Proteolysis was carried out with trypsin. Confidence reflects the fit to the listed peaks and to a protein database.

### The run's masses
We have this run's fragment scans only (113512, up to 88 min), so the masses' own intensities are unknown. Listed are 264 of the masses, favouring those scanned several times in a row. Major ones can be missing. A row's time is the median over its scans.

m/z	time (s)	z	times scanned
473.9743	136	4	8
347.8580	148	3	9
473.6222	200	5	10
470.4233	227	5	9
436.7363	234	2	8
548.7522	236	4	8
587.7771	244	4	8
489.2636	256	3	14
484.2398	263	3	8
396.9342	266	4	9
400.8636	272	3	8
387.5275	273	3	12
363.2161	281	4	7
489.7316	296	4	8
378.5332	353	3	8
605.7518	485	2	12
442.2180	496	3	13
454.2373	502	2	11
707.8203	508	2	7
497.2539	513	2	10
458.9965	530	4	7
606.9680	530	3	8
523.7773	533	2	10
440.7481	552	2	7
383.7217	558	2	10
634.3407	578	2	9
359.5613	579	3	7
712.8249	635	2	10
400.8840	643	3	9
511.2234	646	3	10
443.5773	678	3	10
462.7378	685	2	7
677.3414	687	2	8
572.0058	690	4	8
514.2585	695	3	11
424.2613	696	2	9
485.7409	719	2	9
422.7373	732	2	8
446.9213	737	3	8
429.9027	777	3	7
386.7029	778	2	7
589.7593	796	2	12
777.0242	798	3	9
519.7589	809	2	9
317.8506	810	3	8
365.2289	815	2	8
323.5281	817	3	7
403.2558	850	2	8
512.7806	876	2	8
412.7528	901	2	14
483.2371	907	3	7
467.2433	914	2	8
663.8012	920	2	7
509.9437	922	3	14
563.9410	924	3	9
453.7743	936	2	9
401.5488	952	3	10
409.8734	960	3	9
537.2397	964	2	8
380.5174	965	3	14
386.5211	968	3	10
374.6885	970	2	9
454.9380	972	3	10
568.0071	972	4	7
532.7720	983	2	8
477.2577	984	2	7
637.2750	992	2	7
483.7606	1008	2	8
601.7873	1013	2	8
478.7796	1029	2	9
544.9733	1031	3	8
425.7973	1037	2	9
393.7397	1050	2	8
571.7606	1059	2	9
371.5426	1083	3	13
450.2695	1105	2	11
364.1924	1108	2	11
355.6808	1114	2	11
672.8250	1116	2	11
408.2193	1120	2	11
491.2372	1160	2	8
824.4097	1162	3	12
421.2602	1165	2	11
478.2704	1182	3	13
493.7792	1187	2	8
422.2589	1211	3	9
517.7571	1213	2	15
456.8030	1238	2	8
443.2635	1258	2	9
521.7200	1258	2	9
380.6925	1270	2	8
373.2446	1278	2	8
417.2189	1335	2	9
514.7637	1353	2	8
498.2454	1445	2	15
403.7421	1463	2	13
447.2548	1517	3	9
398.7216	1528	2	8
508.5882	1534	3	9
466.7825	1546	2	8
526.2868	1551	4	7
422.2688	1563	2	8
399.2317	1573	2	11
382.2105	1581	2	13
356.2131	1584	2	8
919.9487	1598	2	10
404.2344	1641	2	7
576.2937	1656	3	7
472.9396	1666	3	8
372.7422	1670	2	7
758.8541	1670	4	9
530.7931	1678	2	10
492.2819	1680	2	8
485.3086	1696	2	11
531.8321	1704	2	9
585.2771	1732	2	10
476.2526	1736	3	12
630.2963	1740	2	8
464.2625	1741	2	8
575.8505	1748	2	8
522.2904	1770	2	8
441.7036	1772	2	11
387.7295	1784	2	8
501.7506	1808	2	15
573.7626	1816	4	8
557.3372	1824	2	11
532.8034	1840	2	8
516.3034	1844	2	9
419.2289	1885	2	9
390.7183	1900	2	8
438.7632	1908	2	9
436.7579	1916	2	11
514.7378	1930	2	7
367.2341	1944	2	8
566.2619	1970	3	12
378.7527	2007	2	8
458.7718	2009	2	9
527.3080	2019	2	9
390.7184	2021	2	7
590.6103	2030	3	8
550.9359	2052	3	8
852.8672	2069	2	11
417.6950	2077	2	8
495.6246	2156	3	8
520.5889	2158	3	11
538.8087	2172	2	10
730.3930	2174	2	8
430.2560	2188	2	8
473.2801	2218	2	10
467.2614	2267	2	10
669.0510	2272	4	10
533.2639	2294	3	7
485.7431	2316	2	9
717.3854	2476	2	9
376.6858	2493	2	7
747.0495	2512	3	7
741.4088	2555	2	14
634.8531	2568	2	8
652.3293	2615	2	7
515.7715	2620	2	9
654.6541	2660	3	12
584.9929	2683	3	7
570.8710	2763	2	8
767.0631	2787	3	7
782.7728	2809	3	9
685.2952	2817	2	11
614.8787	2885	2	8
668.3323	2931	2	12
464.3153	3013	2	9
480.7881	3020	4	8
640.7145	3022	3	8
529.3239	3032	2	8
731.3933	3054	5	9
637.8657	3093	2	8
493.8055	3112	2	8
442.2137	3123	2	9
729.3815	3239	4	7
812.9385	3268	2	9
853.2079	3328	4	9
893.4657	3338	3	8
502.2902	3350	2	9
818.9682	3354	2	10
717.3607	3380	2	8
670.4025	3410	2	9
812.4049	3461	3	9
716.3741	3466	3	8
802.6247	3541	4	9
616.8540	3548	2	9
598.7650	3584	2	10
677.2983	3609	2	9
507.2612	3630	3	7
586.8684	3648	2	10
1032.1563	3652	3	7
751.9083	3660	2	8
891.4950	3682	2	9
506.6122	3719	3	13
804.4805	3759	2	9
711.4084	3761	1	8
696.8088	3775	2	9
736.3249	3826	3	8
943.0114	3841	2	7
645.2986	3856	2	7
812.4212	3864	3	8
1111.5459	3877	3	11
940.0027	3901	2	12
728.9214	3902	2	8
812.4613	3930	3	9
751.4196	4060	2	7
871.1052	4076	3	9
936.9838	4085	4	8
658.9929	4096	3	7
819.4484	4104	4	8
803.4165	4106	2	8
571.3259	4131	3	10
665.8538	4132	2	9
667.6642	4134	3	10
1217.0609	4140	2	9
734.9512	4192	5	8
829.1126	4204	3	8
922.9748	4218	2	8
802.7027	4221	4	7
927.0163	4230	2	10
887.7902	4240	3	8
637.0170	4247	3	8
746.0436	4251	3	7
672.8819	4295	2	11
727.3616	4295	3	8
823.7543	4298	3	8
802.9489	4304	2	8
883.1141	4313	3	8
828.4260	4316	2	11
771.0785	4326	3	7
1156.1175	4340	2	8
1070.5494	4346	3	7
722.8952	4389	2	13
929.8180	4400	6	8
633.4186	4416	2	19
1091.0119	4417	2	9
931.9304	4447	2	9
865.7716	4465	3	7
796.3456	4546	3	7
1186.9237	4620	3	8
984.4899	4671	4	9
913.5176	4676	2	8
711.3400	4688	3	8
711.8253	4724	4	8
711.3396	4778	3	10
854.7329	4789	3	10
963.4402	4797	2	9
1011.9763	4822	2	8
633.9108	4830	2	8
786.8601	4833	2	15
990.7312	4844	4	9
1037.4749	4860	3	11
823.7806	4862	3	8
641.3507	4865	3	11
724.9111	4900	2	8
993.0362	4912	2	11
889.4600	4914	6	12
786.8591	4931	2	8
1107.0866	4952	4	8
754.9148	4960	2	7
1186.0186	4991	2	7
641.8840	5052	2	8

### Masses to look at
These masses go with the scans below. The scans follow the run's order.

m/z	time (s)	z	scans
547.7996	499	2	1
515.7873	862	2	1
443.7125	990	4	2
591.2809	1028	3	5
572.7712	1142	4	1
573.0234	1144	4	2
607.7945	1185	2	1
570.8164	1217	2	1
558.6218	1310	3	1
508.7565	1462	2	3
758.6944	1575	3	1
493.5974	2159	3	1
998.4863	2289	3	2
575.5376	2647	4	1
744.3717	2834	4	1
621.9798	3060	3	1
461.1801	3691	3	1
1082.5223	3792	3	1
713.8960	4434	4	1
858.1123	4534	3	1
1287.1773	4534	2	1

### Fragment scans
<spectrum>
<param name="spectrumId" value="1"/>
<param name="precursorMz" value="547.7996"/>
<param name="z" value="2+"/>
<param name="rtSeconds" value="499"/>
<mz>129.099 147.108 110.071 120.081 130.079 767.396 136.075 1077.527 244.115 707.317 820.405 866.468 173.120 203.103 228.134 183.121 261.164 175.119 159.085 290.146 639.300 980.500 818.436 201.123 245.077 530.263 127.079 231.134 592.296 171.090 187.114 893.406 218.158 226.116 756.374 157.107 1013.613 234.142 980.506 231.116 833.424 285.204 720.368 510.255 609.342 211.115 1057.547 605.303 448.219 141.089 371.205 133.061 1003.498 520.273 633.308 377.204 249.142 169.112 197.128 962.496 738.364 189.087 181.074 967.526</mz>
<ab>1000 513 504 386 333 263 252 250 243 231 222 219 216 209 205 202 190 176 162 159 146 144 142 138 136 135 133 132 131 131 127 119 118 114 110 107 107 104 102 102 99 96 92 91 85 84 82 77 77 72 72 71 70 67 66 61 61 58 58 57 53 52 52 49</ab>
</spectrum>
Best candidate: LNVKEEFSK selected as M+1 (strong, 95%)
Ions assigned: 234.142 [y_2]; 510.255 [y_4]; 639.300 [y_5]; 767.396 [y_6]; 866.468 [y_7]; 980.506 [y_8]; 228.134 [b_2]; 962.496 [y_8-H2O]; 120.081 [imm. F]

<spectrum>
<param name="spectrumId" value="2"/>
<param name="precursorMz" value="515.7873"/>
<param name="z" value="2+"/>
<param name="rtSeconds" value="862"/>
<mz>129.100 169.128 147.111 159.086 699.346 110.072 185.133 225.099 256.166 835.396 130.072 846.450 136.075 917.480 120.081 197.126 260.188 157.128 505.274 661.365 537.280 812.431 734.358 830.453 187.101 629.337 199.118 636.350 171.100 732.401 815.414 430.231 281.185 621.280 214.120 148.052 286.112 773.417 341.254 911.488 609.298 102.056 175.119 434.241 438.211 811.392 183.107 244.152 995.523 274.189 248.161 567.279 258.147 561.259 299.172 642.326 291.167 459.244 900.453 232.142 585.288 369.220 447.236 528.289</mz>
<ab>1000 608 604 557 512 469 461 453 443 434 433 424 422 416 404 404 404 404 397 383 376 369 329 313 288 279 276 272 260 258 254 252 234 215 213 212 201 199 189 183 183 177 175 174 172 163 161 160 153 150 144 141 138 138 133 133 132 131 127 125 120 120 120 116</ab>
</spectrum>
Best candidate: IANAGVAWTK (very strong, 99%)
Ions assigned: 147.111 [y_1]; 248.161 [y_2]; 434.241 [y_3]; 505.274 [y_4]; 661.365 [y_6]; 732.401 [y_7]; 846.450 [y_8]; 917.480 [y_9]; 459.244 [y_9^2+]; 299.172 [b_3]; 900.453 [y_9-NH3]

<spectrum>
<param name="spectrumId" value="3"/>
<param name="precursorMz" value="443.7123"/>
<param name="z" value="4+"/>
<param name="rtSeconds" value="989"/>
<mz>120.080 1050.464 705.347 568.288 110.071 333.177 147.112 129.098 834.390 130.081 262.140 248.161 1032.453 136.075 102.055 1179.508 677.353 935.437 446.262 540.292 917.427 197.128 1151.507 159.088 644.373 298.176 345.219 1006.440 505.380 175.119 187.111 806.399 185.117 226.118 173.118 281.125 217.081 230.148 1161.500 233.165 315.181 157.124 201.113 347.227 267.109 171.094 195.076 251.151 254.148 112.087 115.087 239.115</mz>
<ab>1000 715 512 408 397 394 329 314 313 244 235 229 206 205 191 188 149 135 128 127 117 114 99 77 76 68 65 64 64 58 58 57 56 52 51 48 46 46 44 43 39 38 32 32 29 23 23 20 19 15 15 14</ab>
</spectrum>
Best candidate: RTYFHETDEFIADK (very strong, 99%)
Ions assigned: 147.112 [y_1]; 262.140 [y_2]; 333.177 [y_3]; 446.262 [y_4]; 568.288 [b_4]; 705.347 [b_5]; 834.390 [b_6]; 935.437 [b_7]; 1050.464 [b_8]; 1179.508 [b_9]; 917.427 [b_7-H2O]; 1032.453 [b_8-H2O]; 1161.500 [b_9-H2O]; 540.292 [a_4]; 677.353 [a_5]; 806.399 [a_6]; 1151.507 [a_9]; 217.081 [internal-TD]; 239.115 [internal-HE-CO]; 267.109 [internal-HE]; 102.055 [imm. E]; 110.071 [imm. H]; 112.087 [imm. R-NH3]; 120.080 [imm. F]; 136.075 [imm. Y]

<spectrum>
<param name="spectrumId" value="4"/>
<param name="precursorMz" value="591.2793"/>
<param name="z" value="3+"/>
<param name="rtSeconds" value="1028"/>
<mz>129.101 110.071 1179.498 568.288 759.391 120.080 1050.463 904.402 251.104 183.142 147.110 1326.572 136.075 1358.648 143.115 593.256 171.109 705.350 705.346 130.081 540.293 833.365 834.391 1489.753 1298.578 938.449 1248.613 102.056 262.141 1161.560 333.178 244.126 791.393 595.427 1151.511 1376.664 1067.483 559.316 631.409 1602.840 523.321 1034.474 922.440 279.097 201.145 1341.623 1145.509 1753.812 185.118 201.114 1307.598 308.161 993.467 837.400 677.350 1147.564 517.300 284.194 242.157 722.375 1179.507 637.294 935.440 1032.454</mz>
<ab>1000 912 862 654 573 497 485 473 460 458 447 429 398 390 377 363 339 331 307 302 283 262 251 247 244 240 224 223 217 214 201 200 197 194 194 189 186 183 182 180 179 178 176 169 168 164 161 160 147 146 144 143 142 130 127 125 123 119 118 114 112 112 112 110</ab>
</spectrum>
Same neutral mass as scan 3, in a different charge state. Recurring here: that scan's b_4, b_5, b_6, b_7, b_8, b_9, y_2 and y_3.
Best candidate: RTYFHETDEFIADK (very strong, 99%)
Ions assigned: 262.141 [y_2]; 333.178 [y_3]; 722.375 [y_6]; 837.400 [y_7]; 938.449 [y_8]; 1067.483 [y_9]; 568.288 [b_4]; 705.346 [b_5]; 834.391 [b_6]; 935.440 [b_7]; 1050.463 [b_8]; 1179.507 [b_9]; 1326.572 [b_10]; 244.126 [y_2-H2O]; 1032.454 [b_8-H2O]; 540.293 [a_4]; 677.350 [a_5]; 1151.511 [a_9]; 1298.578 [a_10]; 102.056 [imm. E]; 110.071 [imm. H]; 120.080 [imm. F]; 136.075 [imm. Y]

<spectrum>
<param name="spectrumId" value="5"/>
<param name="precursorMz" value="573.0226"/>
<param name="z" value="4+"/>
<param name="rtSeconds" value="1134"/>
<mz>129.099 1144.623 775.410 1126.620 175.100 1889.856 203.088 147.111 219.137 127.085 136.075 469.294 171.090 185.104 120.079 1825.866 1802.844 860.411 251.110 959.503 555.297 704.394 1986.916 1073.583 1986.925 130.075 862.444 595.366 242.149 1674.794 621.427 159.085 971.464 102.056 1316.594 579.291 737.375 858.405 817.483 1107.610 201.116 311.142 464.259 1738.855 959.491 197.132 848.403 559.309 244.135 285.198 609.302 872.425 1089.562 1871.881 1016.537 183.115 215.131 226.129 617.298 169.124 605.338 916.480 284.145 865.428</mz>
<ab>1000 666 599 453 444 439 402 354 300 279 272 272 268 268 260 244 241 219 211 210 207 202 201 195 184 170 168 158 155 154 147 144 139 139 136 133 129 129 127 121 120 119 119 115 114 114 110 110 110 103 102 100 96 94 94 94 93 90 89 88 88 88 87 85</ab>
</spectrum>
Best candidate: AMVPSGASTGIHEALEM[+15.9949]RDGDK selected as M+1 (moderate, 75%) or another sequence or form (very weak, 25%)
Ions assigned: 147.111 [y_1]; 1316.594 [y_11]; 1674.794 [y_15]; 1802.844 [y_17]; 1889.856 [y_18]; 1986.916 [y_19]; 203.088 [b_2]; 1825.866 [y_18-CH4SO]; 1871.881 [y_18-H2O]; 284.145 [b_3-H2O]; 102.056 [imm. E]

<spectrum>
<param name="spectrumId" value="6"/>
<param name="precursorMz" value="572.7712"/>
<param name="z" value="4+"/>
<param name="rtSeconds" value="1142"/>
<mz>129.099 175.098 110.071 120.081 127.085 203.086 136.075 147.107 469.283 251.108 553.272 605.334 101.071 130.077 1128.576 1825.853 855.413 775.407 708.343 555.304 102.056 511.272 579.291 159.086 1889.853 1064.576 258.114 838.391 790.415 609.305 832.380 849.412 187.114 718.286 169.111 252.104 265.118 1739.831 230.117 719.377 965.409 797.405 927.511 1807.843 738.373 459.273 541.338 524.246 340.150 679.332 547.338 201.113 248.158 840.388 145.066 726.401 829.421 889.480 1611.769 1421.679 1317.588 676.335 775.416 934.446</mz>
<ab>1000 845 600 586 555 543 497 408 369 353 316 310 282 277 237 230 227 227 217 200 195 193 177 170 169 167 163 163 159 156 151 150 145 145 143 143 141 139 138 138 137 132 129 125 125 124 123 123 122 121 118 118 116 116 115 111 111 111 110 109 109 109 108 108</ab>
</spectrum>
Best candidate: AMVPSGASTGIHEALEM[+15.9949]RDGDK (weak, 60%) or another sequence or form (weak, 40%)
Ions assigned: 1889.853 [y_18]; 203.086 [b_2]; 102.056 [imm. E]; 110.071 [imm. H]

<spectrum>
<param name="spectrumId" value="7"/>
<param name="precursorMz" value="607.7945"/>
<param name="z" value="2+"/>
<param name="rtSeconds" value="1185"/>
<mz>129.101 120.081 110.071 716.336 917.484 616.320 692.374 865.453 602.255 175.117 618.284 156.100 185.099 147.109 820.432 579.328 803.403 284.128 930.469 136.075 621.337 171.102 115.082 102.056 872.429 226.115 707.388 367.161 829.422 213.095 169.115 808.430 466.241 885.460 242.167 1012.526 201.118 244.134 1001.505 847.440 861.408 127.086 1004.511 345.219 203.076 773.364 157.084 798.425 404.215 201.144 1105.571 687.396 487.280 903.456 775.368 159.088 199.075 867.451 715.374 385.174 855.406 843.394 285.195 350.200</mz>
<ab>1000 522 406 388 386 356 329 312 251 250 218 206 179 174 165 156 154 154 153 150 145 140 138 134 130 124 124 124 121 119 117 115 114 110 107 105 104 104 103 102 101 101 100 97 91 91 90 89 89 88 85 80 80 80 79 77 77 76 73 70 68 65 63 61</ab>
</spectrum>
Best candidate: SDFGTQLYQR (very strong, 99%)
Ions assigned: 175.117 [y_1]; 466.241 [y_3]; 579.328 [y_4]; 707.388 [y_5]; 808.430 [y_6]; 865.453 [y_7]; 1012.526 [y_8]; 847.440 [y_7-H2O]; 120.081 [imm. F]; 136.075 [imm. Y]
Further peaks fit a co-eluting peptide: HLVHEVTSPQAFEGLR, 3+, precursor 607.32. Ions: 487.280 [b_4]; 616.320 [b_5]; 621.337 [y_5]; 692.374 [y_6]; 820.432 [y_7]; 917.484 [y_8]; 1004.511 [y_9]; 1105.571 [y_10]

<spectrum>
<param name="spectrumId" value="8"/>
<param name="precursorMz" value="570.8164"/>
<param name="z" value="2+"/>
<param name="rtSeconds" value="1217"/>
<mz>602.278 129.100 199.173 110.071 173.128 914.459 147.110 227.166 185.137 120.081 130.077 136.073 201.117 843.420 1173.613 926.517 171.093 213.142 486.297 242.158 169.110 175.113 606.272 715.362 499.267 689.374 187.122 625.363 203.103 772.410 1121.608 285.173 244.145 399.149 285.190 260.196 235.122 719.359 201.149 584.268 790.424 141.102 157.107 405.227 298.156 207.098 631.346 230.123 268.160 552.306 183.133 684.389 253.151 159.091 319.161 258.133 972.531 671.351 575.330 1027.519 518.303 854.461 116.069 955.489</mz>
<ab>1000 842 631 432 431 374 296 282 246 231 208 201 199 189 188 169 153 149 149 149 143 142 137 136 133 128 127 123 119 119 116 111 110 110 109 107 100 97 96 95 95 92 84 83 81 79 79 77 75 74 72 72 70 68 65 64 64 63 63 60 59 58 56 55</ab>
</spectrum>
Best candidate: LLAGAIPADDGK (strong, 90%)
Ions assigned: 319.161 [y_3]; 602.278 [y_6]; 715.362 [y_7]; 843.420 [y_9]; 914.459 [y_10]; 584.268 [y_6-H2O]

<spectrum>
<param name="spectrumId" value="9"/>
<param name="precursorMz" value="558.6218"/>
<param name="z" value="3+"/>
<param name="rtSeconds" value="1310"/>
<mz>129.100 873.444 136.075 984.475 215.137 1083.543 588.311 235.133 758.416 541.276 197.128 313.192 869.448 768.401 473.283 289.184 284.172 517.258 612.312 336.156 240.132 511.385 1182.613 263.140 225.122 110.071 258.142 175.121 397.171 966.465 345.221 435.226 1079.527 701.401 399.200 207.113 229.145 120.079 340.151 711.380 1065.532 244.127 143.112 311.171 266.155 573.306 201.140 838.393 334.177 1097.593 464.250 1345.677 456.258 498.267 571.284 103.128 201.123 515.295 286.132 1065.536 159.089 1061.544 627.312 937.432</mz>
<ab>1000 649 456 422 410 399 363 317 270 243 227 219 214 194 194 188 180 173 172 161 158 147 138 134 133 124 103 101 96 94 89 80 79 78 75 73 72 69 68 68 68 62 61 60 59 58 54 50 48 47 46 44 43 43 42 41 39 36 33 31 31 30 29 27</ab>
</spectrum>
Best candidate: GVTAYVVDTGVNVDHK (very strong, 99%)
Ions assigned: 284.172 [y_2]; 399.200 [y_3]; 498.267 [y_4]; 612.312 [y_5]; 711.380 [y_6]; 768.401 [y_7]; 869.448 [y_8]; 435.226 [y_8^2+]; 984.475 [y_9]; 1083.543 [y_10]; 1182.613 [y_11]; 1345.677 [y_12]; 258.142 [b_3]; 966.465 [y_9-H2O]; 1065.532 [y_10-H2O]; 240.132 [b_3-H2O]; 311.171 [b_4-H2O]; 573.306 [b_6-H2O]; 129.100 [a_2]; 201.123 [internal-VT]; 263.140 [internal-YV]; 334.177 [internal-AYV]; 336.156 [internal-TAY]; 110.071 [imm. H]; 136.075 [imm. Y]

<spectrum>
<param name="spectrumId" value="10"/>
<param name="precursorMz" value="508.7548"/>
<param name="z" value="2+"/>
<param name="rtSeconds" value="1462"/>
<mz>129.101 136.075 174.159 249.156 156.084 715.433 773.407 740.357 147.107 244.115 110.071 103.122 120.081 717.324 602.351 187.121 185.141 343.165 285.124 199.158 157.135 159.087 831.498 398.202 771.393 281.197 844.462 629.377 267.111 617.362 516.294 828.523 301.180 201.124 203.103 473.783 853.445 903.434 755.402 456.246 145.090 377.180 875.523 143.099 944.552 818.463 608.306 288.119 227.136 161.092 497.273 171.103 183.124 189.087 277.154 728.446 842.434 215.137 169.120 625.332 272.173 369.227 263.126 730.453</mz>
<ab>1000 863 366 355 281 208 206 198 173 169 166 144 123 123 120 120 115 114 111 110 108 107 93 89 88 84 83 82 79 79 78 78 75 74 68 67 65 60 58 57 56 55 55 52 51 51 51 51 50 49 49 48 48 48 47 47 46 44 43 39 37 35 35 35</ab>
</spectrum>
Best candidate: YLDQVLEH (strong, 95%)
Ions assigned: 285.124 [y_2]; 398.202 [y_3]; 497.273 [y_4]; 625.332 [y_5]; 740.357 [y_6]; 853.445 [y_7]; 277.154 [b_2]; 267.111 [y_2-H2O]; 608.306 [y_5-NH3]; 249.156 [a_2]; 343.165 [internal-DQV]; 456.246 [internal-LDQV]; 110.071 [imm. H]; 136.075 [imm. Y]

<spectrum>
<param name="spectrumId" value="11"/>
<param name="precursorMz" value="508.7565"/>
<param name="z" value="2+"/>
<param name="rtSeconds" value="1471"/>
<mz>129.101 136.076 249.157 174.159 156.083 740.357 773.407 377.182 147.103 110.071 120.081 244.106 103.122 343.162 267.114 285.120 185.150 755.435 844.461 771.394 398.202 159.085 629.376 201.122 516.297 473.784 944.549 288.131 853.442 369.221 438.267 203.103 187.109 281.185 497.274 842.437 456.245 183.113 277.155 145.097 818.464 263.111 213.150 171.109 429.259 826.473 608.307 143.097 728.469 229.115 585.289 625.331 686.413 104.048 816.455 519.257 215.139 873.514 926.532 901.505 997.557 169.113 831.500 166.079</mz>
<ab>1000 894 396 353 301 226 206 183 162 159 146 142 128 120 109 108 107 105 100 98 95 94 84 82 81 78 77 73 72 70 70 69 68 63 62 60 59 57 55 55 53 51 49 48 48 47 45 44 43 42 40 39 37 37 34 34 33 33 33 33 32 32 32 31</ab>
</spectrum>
The same precursor as scan 10 and at about the same time. Recurring here: that scan's b_2, y_2, y_3, y_4, y_5, y_6 and y_7.
Best candidate: YLDQVLEH (strong, 95%)
Ions assigned: 285.120 [y_2]; 398.202 [y_3]; 497.274 [y_4]; 625.331 [y_5]; 740.357 [y_6]; 853.442 [y_7]; 277.155 [b_2]; 608.307 [y_5-NH3]; 249.157 [a_2]; 343.162 [internal-DQV]; 456.245 [internal-LDQV]; 110.071 [imm. H]; 136.076 [imm. Y]

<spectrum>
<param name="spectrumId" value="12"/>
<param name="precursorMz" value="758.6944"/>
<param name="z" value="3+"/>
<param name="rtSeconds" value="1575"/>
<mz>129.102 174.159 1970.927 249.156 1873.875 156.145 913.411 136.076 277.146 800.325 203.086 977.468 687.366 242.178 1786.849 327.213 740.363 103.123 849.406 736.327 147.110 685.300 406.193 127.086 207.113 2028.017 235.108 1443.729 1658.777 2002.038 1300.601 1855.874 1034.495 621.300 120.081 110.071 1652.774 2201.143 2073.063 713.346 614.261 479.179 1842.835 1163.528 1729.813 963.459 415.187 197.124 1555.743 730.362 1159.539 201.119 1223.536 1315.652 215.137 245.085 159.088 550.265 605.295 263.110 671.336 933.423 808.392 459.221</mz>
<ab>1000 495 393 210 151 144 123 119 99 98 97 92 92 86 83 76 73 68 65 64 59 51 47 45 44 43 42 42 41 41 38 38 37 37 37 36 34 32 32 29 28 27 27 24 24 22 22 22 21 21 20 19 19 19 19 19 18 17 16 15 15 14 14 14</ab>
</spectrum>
Best candidate: AMVPSGASTGIHEALEMRDGDK selected as M+2 (very strong, 99%)
Ions assigned: 147.110 [y_1]; 963.459 [y_8]; 1034.495 [y_9]; 1163.528 [y_10]; 1300.601 [y_11]; 1658.777 [y_15]; 1729.813 [y_16]; 1786.849 [y_17]; 1873.875 [y_18]; 1970.927 [y_19]; 203.086 [b_2]; 977.468 [b_19^2+]; 129.102 [y_1-H2O]; 1855.874 [y_18-H2O]; 110.071 [imm. H]

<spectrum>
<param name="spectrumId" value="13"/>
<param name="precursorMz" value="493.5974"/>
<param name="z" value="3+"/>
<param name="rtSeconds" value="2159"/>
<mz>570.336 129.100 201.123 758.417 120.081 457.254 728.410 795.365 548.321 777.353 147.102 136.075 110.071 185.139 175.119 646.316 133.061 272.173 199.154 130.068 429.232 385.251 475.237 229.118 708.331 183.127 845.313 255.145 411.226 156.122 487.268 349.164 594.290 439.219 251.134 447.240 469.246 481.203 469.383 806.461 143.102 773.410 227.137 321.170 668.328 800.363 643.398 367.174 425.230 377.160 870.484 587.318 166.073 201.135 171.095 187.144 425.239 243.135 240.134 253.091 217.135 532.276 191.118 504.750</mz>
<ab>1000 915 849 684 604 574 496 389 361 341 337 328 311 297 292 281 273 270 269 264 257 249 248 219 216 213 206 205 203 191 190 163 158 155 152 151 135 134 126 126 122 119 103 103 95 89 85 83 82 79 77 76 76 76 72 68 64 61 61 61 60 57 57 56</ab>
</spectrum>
Best candidate: DIDHLNSILANPR selected as M+1 (very strong, 99%)
Ions assigned: 175.119 [y_1]; 272.173 [y_2]; 457.254 [y_4]; 570.336 [y_5]; 229.118 [b_2]; 481.203 [b_4]; 594.290 [b_5]; 708.331 [b_6]; 795.365 [b_7]; 255.145 [y_2-NH3]; 777.353 [b_7-H2O]; 201.123 [a_2]; 487.268 [precursor-H2O^3+]; 110.071 [imm. H]

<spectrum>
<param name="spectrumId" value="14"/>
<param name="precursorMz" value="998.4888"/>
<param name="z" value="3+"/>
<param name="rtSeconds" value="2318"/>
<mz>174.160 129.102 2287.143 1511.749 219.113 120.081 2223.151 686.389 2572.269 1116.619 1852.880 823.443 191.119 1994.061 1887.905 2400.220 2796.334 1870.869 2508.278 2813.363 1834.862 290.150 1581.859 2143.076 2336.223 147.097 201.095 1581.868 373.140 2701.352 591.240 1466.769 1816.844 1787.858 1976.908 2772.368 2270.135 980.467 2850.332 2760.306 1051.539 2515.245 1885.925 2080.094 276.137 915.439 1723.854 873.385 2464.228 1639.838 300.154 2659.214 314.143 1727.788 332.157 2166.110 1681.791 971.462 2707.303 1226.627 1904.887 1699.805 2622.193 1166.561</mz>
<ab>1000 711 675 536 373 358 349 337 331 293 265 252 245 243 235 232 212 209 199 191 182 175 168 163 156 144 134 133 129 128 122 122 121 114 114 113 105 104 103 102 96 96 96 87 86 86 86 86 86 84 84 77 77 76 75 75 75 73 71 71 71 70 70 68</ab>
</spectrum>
Best candidate: FAAEGDIGSGSIVM[+15.9949]KPFTDLDHPQNSIK selected as M+3 (very strong, 99%)
Ions assigned: 686.389 [y_6]; 823.443 [y_7]; 1051.539 [y_9]; 1166.561 [y_10]; 1511.749 [y_13]; 1639.838 [y_14]; 1885.925 [y_16]; 2143.076 [y_19]; 2287.143 [y_21]; 2400.220 [y_22]; 2515.245 [y_23]; 2572.269 [y_24]; 2701.352 [y_25]; 2772.368 [y_26]; 219.113 [b_2]; 290.150 [b_3]; 591.240 [b_6]; 1723.854 [b_17]; 129.102 [y_1-H2O]; 2166.110 [y_20-CH4SO]; 2223.151 [y_21-CH4SO]; 2270.135 [y_21-NH3]; 2336.223 [y_22-CH4SO]; 2508.278 [y_24-CH4SO]; 191.119 [a_2]; 120.081 [imm. F]

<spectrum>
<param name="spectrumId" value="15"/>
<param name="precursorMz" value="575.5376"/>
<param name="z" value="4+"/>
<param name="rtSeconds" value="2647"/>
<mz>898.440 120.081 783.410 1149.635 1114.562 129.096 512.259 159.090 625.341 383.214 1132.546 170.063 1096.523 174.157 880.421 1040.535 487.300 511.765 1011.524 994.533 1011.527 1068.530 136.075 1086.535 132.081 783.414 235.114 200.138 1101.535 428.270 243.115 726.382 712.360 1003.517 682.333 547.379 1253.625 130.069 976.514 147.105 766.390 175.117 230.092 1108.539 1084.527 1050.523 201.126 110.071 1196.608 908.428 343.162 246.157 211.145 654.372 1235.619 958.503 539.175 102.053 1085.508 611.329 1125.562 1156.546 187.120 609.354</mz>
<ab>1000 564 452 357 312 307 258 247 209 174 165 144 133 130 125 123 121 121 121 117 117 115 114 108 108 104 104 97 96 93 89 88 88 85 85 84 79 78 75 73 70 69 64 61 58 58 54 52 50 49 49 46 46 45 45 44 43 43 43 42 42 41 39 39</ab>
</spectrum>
Best candidate: WTRPLEDFGANLDGTLEHAR selected as M+1 (very strong, 99%)
Ions assigned: 175.117 [y_1]; 246.157 [y_2]; 383.214 [y_3]; 512.259 [y_4]; 625.341 [y_5]; 726.382 [y_6]; 783.410 [y_7]; 1011.524 [y_9]; 1125.562 [y_10]; 1196.608 [y_11]; 1253.625 [y_12]; 654.372 [b_5]; 783.414 [b_6]; 898.440 [b_7]; 1108.539 [y_10-NH3]; 1235.619 [y_12-H2O]; 766.390 [b_6-NH3]; 880.421 [b_7-H2O]; 1084.527 [b_9-H2O]; 1085.508 [b_9-NH3]; 1156.546 [b_10-NH3]; 211.145 [internal-PL]; 343.162 [internal-NLD]; 110.071 [imm. H]; 120.081 [imm. F]; 159.090 [imm. W]

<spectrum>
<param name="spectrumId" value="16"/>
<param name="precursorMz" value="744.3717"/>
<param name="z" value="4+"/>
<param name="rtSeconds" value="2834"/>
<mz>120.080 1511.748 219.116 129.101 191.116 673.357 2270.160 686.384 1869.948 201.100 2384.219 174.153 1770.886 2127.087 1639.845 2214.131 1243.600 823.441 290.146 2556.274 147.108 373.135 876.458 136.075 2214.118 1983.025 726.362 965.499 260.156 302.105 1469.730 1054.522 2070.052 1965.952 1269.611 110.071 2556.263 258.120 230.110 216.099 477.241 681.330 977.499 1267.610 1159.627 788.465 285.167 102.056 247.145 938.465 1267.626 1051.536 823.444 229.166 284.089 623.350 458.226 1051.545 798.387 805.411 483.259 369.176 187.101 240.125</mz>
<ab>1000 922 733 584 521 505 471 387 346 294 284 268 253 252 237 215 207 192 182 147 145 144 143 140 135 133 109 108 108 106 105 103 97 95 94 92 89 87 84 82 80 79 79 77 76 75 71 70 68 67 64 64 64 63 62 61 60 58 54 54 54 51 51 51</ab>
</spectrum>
Best candidate: FAAEGDIGSGSIVMKPFTDLDHPQNSIK (very strong, 99%)
Ions assigned: 686.384 [y_6]; 823.441 [y_7]; 938.465 [y_8]; 1051.545 [y_9]; 1267.626 [y_11]; 1511.748 [y_13]; 1639.845 [y_14]; 1770.886 [y_15]; 1869.948 [y_16]; 1983.025 [y_17]; 2070.052 [y_18]; 2127.087 [y_19]; 2214.118 [y_20]; 2384.219 [y_22]; 2556.274 [y_24]; 219.116 [b_2]; 290.146 [b_3]; 129.101 [y_1-H2O]; 201.100 [b_2-H2O]; 191.116 [a_2]; 373.135 [internal-AEGD]; 102.056 [imm. E]; 110.071 [imm. H]; 120.080 [imm. F]

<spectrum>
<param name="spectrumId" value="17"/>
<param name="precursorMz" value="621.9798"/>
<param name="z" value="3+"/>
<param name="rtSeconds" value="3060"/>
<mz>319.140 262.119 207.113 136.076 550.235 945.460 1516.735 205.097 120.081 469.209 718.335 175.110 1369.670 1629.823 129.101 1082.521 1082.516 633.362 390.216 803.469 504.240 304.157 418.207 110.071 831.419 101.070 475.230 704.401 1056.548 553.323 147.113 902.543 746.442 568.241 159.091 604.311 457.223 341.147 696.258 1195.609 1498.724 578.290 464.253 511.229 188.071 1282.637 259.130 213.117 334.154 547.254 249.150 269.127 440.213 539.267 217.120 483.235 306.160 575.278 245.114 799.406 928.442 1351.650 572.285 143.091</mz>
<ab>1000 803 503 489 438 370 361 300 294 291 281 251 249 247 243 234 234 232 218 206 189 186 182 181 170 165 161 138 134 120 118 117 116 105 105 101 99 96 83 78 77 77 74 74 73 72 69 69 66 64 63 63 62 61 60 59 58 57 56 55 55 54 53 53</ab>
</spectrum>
Best candidate: AYIFSSLHNIGEELDR (very strong, 99%)
Ions assigned: 718.335 [y_6]; 831.419 [y_7]; 945.460 [y_8]; 1082.521 [y_9]; 1195.609 [y_10]; 1282.637 [y_11]; 1369.670 [y_12]; 1516.735 [y_13]; 1629.823 [y_14]; 928.442 [y_8-NH3]; 1351.650 [y_12-H2O]; 1498.724 [y_13-H2O]; 207.113 [a_2]; 110.071 [imm. H]; 120.081 [imm. F]; 136.076 [imm. Y]

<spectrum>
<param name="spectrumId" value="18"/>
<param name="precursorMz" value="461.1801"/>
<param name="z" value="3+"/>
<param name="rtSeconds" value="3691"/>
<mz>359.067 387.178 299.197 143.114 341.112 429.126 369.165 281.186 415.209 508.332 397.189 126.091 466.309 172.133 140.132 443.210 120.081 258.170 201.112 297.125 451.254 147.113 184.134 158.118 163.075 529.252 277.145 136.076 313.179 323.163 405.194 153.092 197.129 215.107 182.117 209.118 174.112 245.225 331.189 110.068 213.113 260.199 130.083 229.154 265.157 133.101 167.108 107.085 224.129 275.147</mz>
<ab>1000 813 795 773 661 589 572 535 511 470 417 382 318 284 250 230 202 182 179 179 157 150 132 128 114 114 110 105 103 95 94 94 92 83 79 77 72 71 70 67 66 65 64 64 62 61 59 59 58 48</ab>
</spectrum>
Best candidate: unassigned

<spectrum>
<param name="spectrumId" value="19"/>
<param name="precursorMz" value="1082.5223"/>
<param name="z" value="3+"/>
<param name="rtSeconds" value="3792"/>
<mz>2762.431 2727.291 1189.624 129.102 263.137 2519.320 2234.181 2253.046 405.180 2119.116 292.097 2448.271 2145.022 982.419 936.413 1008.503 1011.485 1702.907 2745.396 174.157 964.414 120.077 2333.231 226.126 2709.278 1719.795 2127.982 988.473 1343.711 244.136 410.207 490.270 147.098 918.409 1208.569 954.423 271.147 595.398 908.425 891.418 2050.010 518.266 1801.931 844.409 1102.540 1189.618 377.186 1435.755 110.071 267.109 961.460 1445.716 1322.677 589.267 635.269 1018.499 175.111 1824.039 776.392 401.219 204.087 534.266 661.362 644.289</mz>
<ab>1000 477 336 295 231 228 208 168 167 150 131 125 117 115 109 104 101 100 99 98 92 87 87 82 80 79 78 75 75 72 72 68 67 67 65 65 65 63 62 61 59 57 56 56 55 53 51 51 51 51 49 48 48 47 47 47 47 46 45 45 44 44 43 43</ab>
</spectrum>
Best candidate: GSM[+15.9949]LIPTLYPALHDPEVYENPDDFIPER selected as M+1 (strong, 90%)
Ions assigned: 401.219 [y_3]; 661.362 [y_5]; 776.392 [y_6]; 891.418 [y_7]; 988.473 [y_8]; 1719.795 [y_14]; 2253.046 [y_19]; 1208.569 [y_20^2+]; 2727.291 [y_23]; 292.097 [b_3]; 405.180 [b_4]; 518.266 [b_5]; 2709.278 [y_23-H2O]; 377.186 [a_4]; 490.270 [a_5]; 534.266 [internal-PALHD]; 110.071 [imm. H]

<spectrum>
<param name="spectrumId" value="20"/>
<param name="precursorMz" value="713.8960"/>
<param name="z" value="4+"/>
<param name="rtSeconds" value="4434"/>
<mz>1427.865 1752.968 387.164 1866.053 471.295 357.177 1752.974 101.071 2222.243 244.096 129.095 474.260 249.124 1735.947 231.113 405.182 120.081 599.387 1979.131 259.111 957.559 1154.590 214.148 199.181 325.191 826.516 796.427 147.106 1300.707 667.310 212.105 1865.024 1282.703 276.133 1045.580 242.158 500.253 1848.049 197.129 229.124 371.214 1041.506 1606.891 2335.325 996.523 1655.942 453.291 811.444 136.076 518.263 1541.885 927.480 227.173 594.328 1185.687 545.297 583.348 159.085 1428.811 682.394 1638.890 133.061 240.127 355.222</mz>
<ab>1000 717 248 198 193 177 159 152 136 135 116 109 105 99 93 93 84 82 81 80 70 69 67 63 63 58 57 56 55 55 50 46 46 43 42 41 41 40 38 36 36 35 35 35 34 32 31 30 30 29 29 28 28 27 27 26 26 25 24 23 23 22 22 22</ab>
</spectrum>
Best candidate: EFQIIDQLLPNLKDEVMNIKPVQK (very strong, 99%)
Ions assigned: 471.295 [y_4]; 599.387 [y_5]; 826.516 [y_7]; 957.559 [y_8]; 1185.687 [y_10]; 1300.707 [y_11]; 1428.811 [y_12]; 1541.885 [y_13]; 1655.942 [y_14]; 1752.968 [y_15]; 1866.053 [y_16]; 1979.131 [y_17]; 2222.243 [y_19]; 2335.325 [y_20]; 405.182 [b_3]; 518.263 [b_4]; 1282.703 [y_11-H2O]; 1638.890 [y_14-NH3]; 1735.947 [y_15-NH3]; 1848.049 [y_16-H2O]; 1045.580 [y_18-NH3^2+]; 259.111 [b_2-H2O]; 387.164 [b_3-H2O]; 500.253 [b_4-H2O]; 249.124 [a_2]; 197.129 [internal-PV]; 212.105 [internal-PN]; 244.096 [internal-DQ]; 325.191 [internal-LPN]; 357.177 [internal-IDQ]; 101.071 [imm. Q]; 120.081 [imm. F]

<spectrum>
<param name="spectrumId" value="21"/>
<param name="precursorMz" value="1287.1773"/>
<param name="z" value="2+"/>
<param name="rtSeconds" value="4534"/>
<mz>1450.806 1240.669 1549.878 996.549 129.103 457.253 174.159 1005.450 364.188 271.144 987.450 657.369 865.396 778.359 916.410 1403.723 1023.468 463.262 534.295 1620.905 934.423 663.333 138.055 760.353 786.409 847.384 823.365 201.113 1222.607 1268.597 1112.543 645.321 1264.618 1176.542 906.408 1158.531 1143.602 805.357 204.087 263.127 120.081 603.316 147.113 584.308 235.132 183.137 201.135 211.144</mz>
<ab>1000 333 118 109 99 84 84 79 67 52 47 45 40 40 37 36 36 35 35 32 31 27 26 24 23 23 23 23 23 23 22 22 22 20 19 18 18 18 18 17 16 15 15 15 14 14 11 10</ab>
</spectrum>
Best candidate: SLYVAEDSSAVPIPFPLESLPNAR selected as M+1 (very strong, 99%)
Ions assigned: 457.253 [y_4]; 657.369 [y_6]; 786.409 [y_7]; 996.549 [y_9]; 1143.602 [y_10]; 1240.669 [y_11]; 1450.806 [y_13]; 1549.878 [y_14]; 1620.905 [y_15]; 364.188 [b_3]; 463.262 [b_4]; 534.295 [b_5]; 663.333 [b_6]; 778.359 [b_7]; 865.396 [b_8]; 1023.468 [b_10]; 645.321 [b_6-H2O]; 760.353 [b_7-H2O]; 847.384 [b_8-H2O]; 934.423 [b_9-H2O]; 1005.450 [b_10-H2O]; 211.144 [internal-PI]; 584.308 [internal-PFPLE]; 120.081 [imm. F]

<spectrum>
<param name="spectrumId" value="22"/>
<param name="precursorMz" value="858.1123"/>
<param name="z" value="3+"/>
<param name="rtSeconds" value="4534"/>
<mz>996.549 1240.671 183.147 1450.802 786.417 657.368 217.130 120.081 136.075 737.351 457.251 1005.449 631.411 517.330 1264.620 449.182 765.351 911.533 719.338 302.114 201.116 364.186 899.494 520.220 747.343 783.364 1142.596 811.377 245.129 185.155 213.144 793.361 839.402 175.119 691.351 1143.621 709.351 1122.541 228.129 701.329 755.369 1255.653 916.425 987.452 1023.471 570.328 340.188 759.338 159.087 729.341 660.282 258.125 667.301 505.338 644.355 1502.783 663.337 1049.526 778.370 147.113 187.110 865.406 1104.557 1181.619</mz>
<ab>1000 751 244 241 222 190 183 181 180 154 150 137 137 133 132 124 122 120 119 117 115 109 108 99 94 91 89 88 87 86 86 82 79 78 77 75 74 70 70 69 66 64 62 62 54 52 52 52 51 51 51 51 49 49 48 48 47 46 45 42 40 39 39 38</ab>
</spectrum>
Best candidate: SLYVAEDSSAVPIPFPLESLPNAR (very strong, 99%)
Ions assigned: 175.119 [y_1]; 457.251 [y_4]; 570.328 [y_5]; 657.368 [y_6]; 786.417 [y_7]; 899.494 [y_8]; 996.549 [y_9]; 1143.621 [y_10]; 1240.671 [y_11]; 1450.802 [y_13]; 364.186 [b_3]; 663.337 [b_6]; 778.370 [b_7]; 865.406 [b_8]; 1023.471 [b_10]; 1122.541 [b_11]; 1005.449 [b_10-H2O]; 245.129 [internal-PF]; 340.188 [internal-PLE]; 120.081 [imm. F]; 136.075 [imm. Y]

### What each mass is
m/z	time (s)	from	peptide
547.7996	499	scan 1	LNVKEEFSK selected as M+1
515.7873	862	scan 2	IANAGVAWTK
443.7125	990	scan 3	RTYFHETDEFIADK
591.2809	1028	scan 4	RTYFHETDEFIADK
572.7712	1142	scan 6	AMVPSGASTGIHEALEM[+15.9949]RDGDK (uncertain)
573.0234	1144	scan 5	AMVPSGASTGIHEALEM[+15.9949]RDGDK selected as M+1 (uncertain)
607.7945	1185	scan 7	SDFGTQLYQR
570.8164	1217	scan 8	LLAGAIPADDGK
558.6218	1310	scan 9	GVTAYVVDTGVNVDHK
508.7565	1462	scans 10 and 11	YLDQVLEH
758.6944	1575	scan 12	AMVPSGASTGIHEALEMRDGDK selected as M+2
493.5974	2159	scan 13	DIDHLNSILANPR selected as M+1
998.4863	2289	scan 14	FAAEGDIGSGSIVM[+15.9949]KPFTDLDHPQNSIK selected as M+3
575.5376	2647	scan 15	WTRPLEDFGANLDGTLEHAR selected as M+1
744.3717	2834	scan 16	FAAEGDIGSGSIVMKPFTDLDHPQNSIK
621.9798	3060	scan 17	AYIFSSLHNIGEELDR
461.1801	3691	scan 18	unassigned
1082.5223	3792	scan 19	GSM[+15.9949]LIPTLYPALHDPEVYENPDDFIPER selected as M+1
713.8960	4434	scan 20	EFQIIDQLLPNLKDEVMNIKPVQK
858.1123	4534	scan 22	SLYVAEDSSAVPIPFPLESLPNAR
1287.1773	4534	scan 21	SLYVAEDSSAVPIPFPLESLPNAR selected as M+1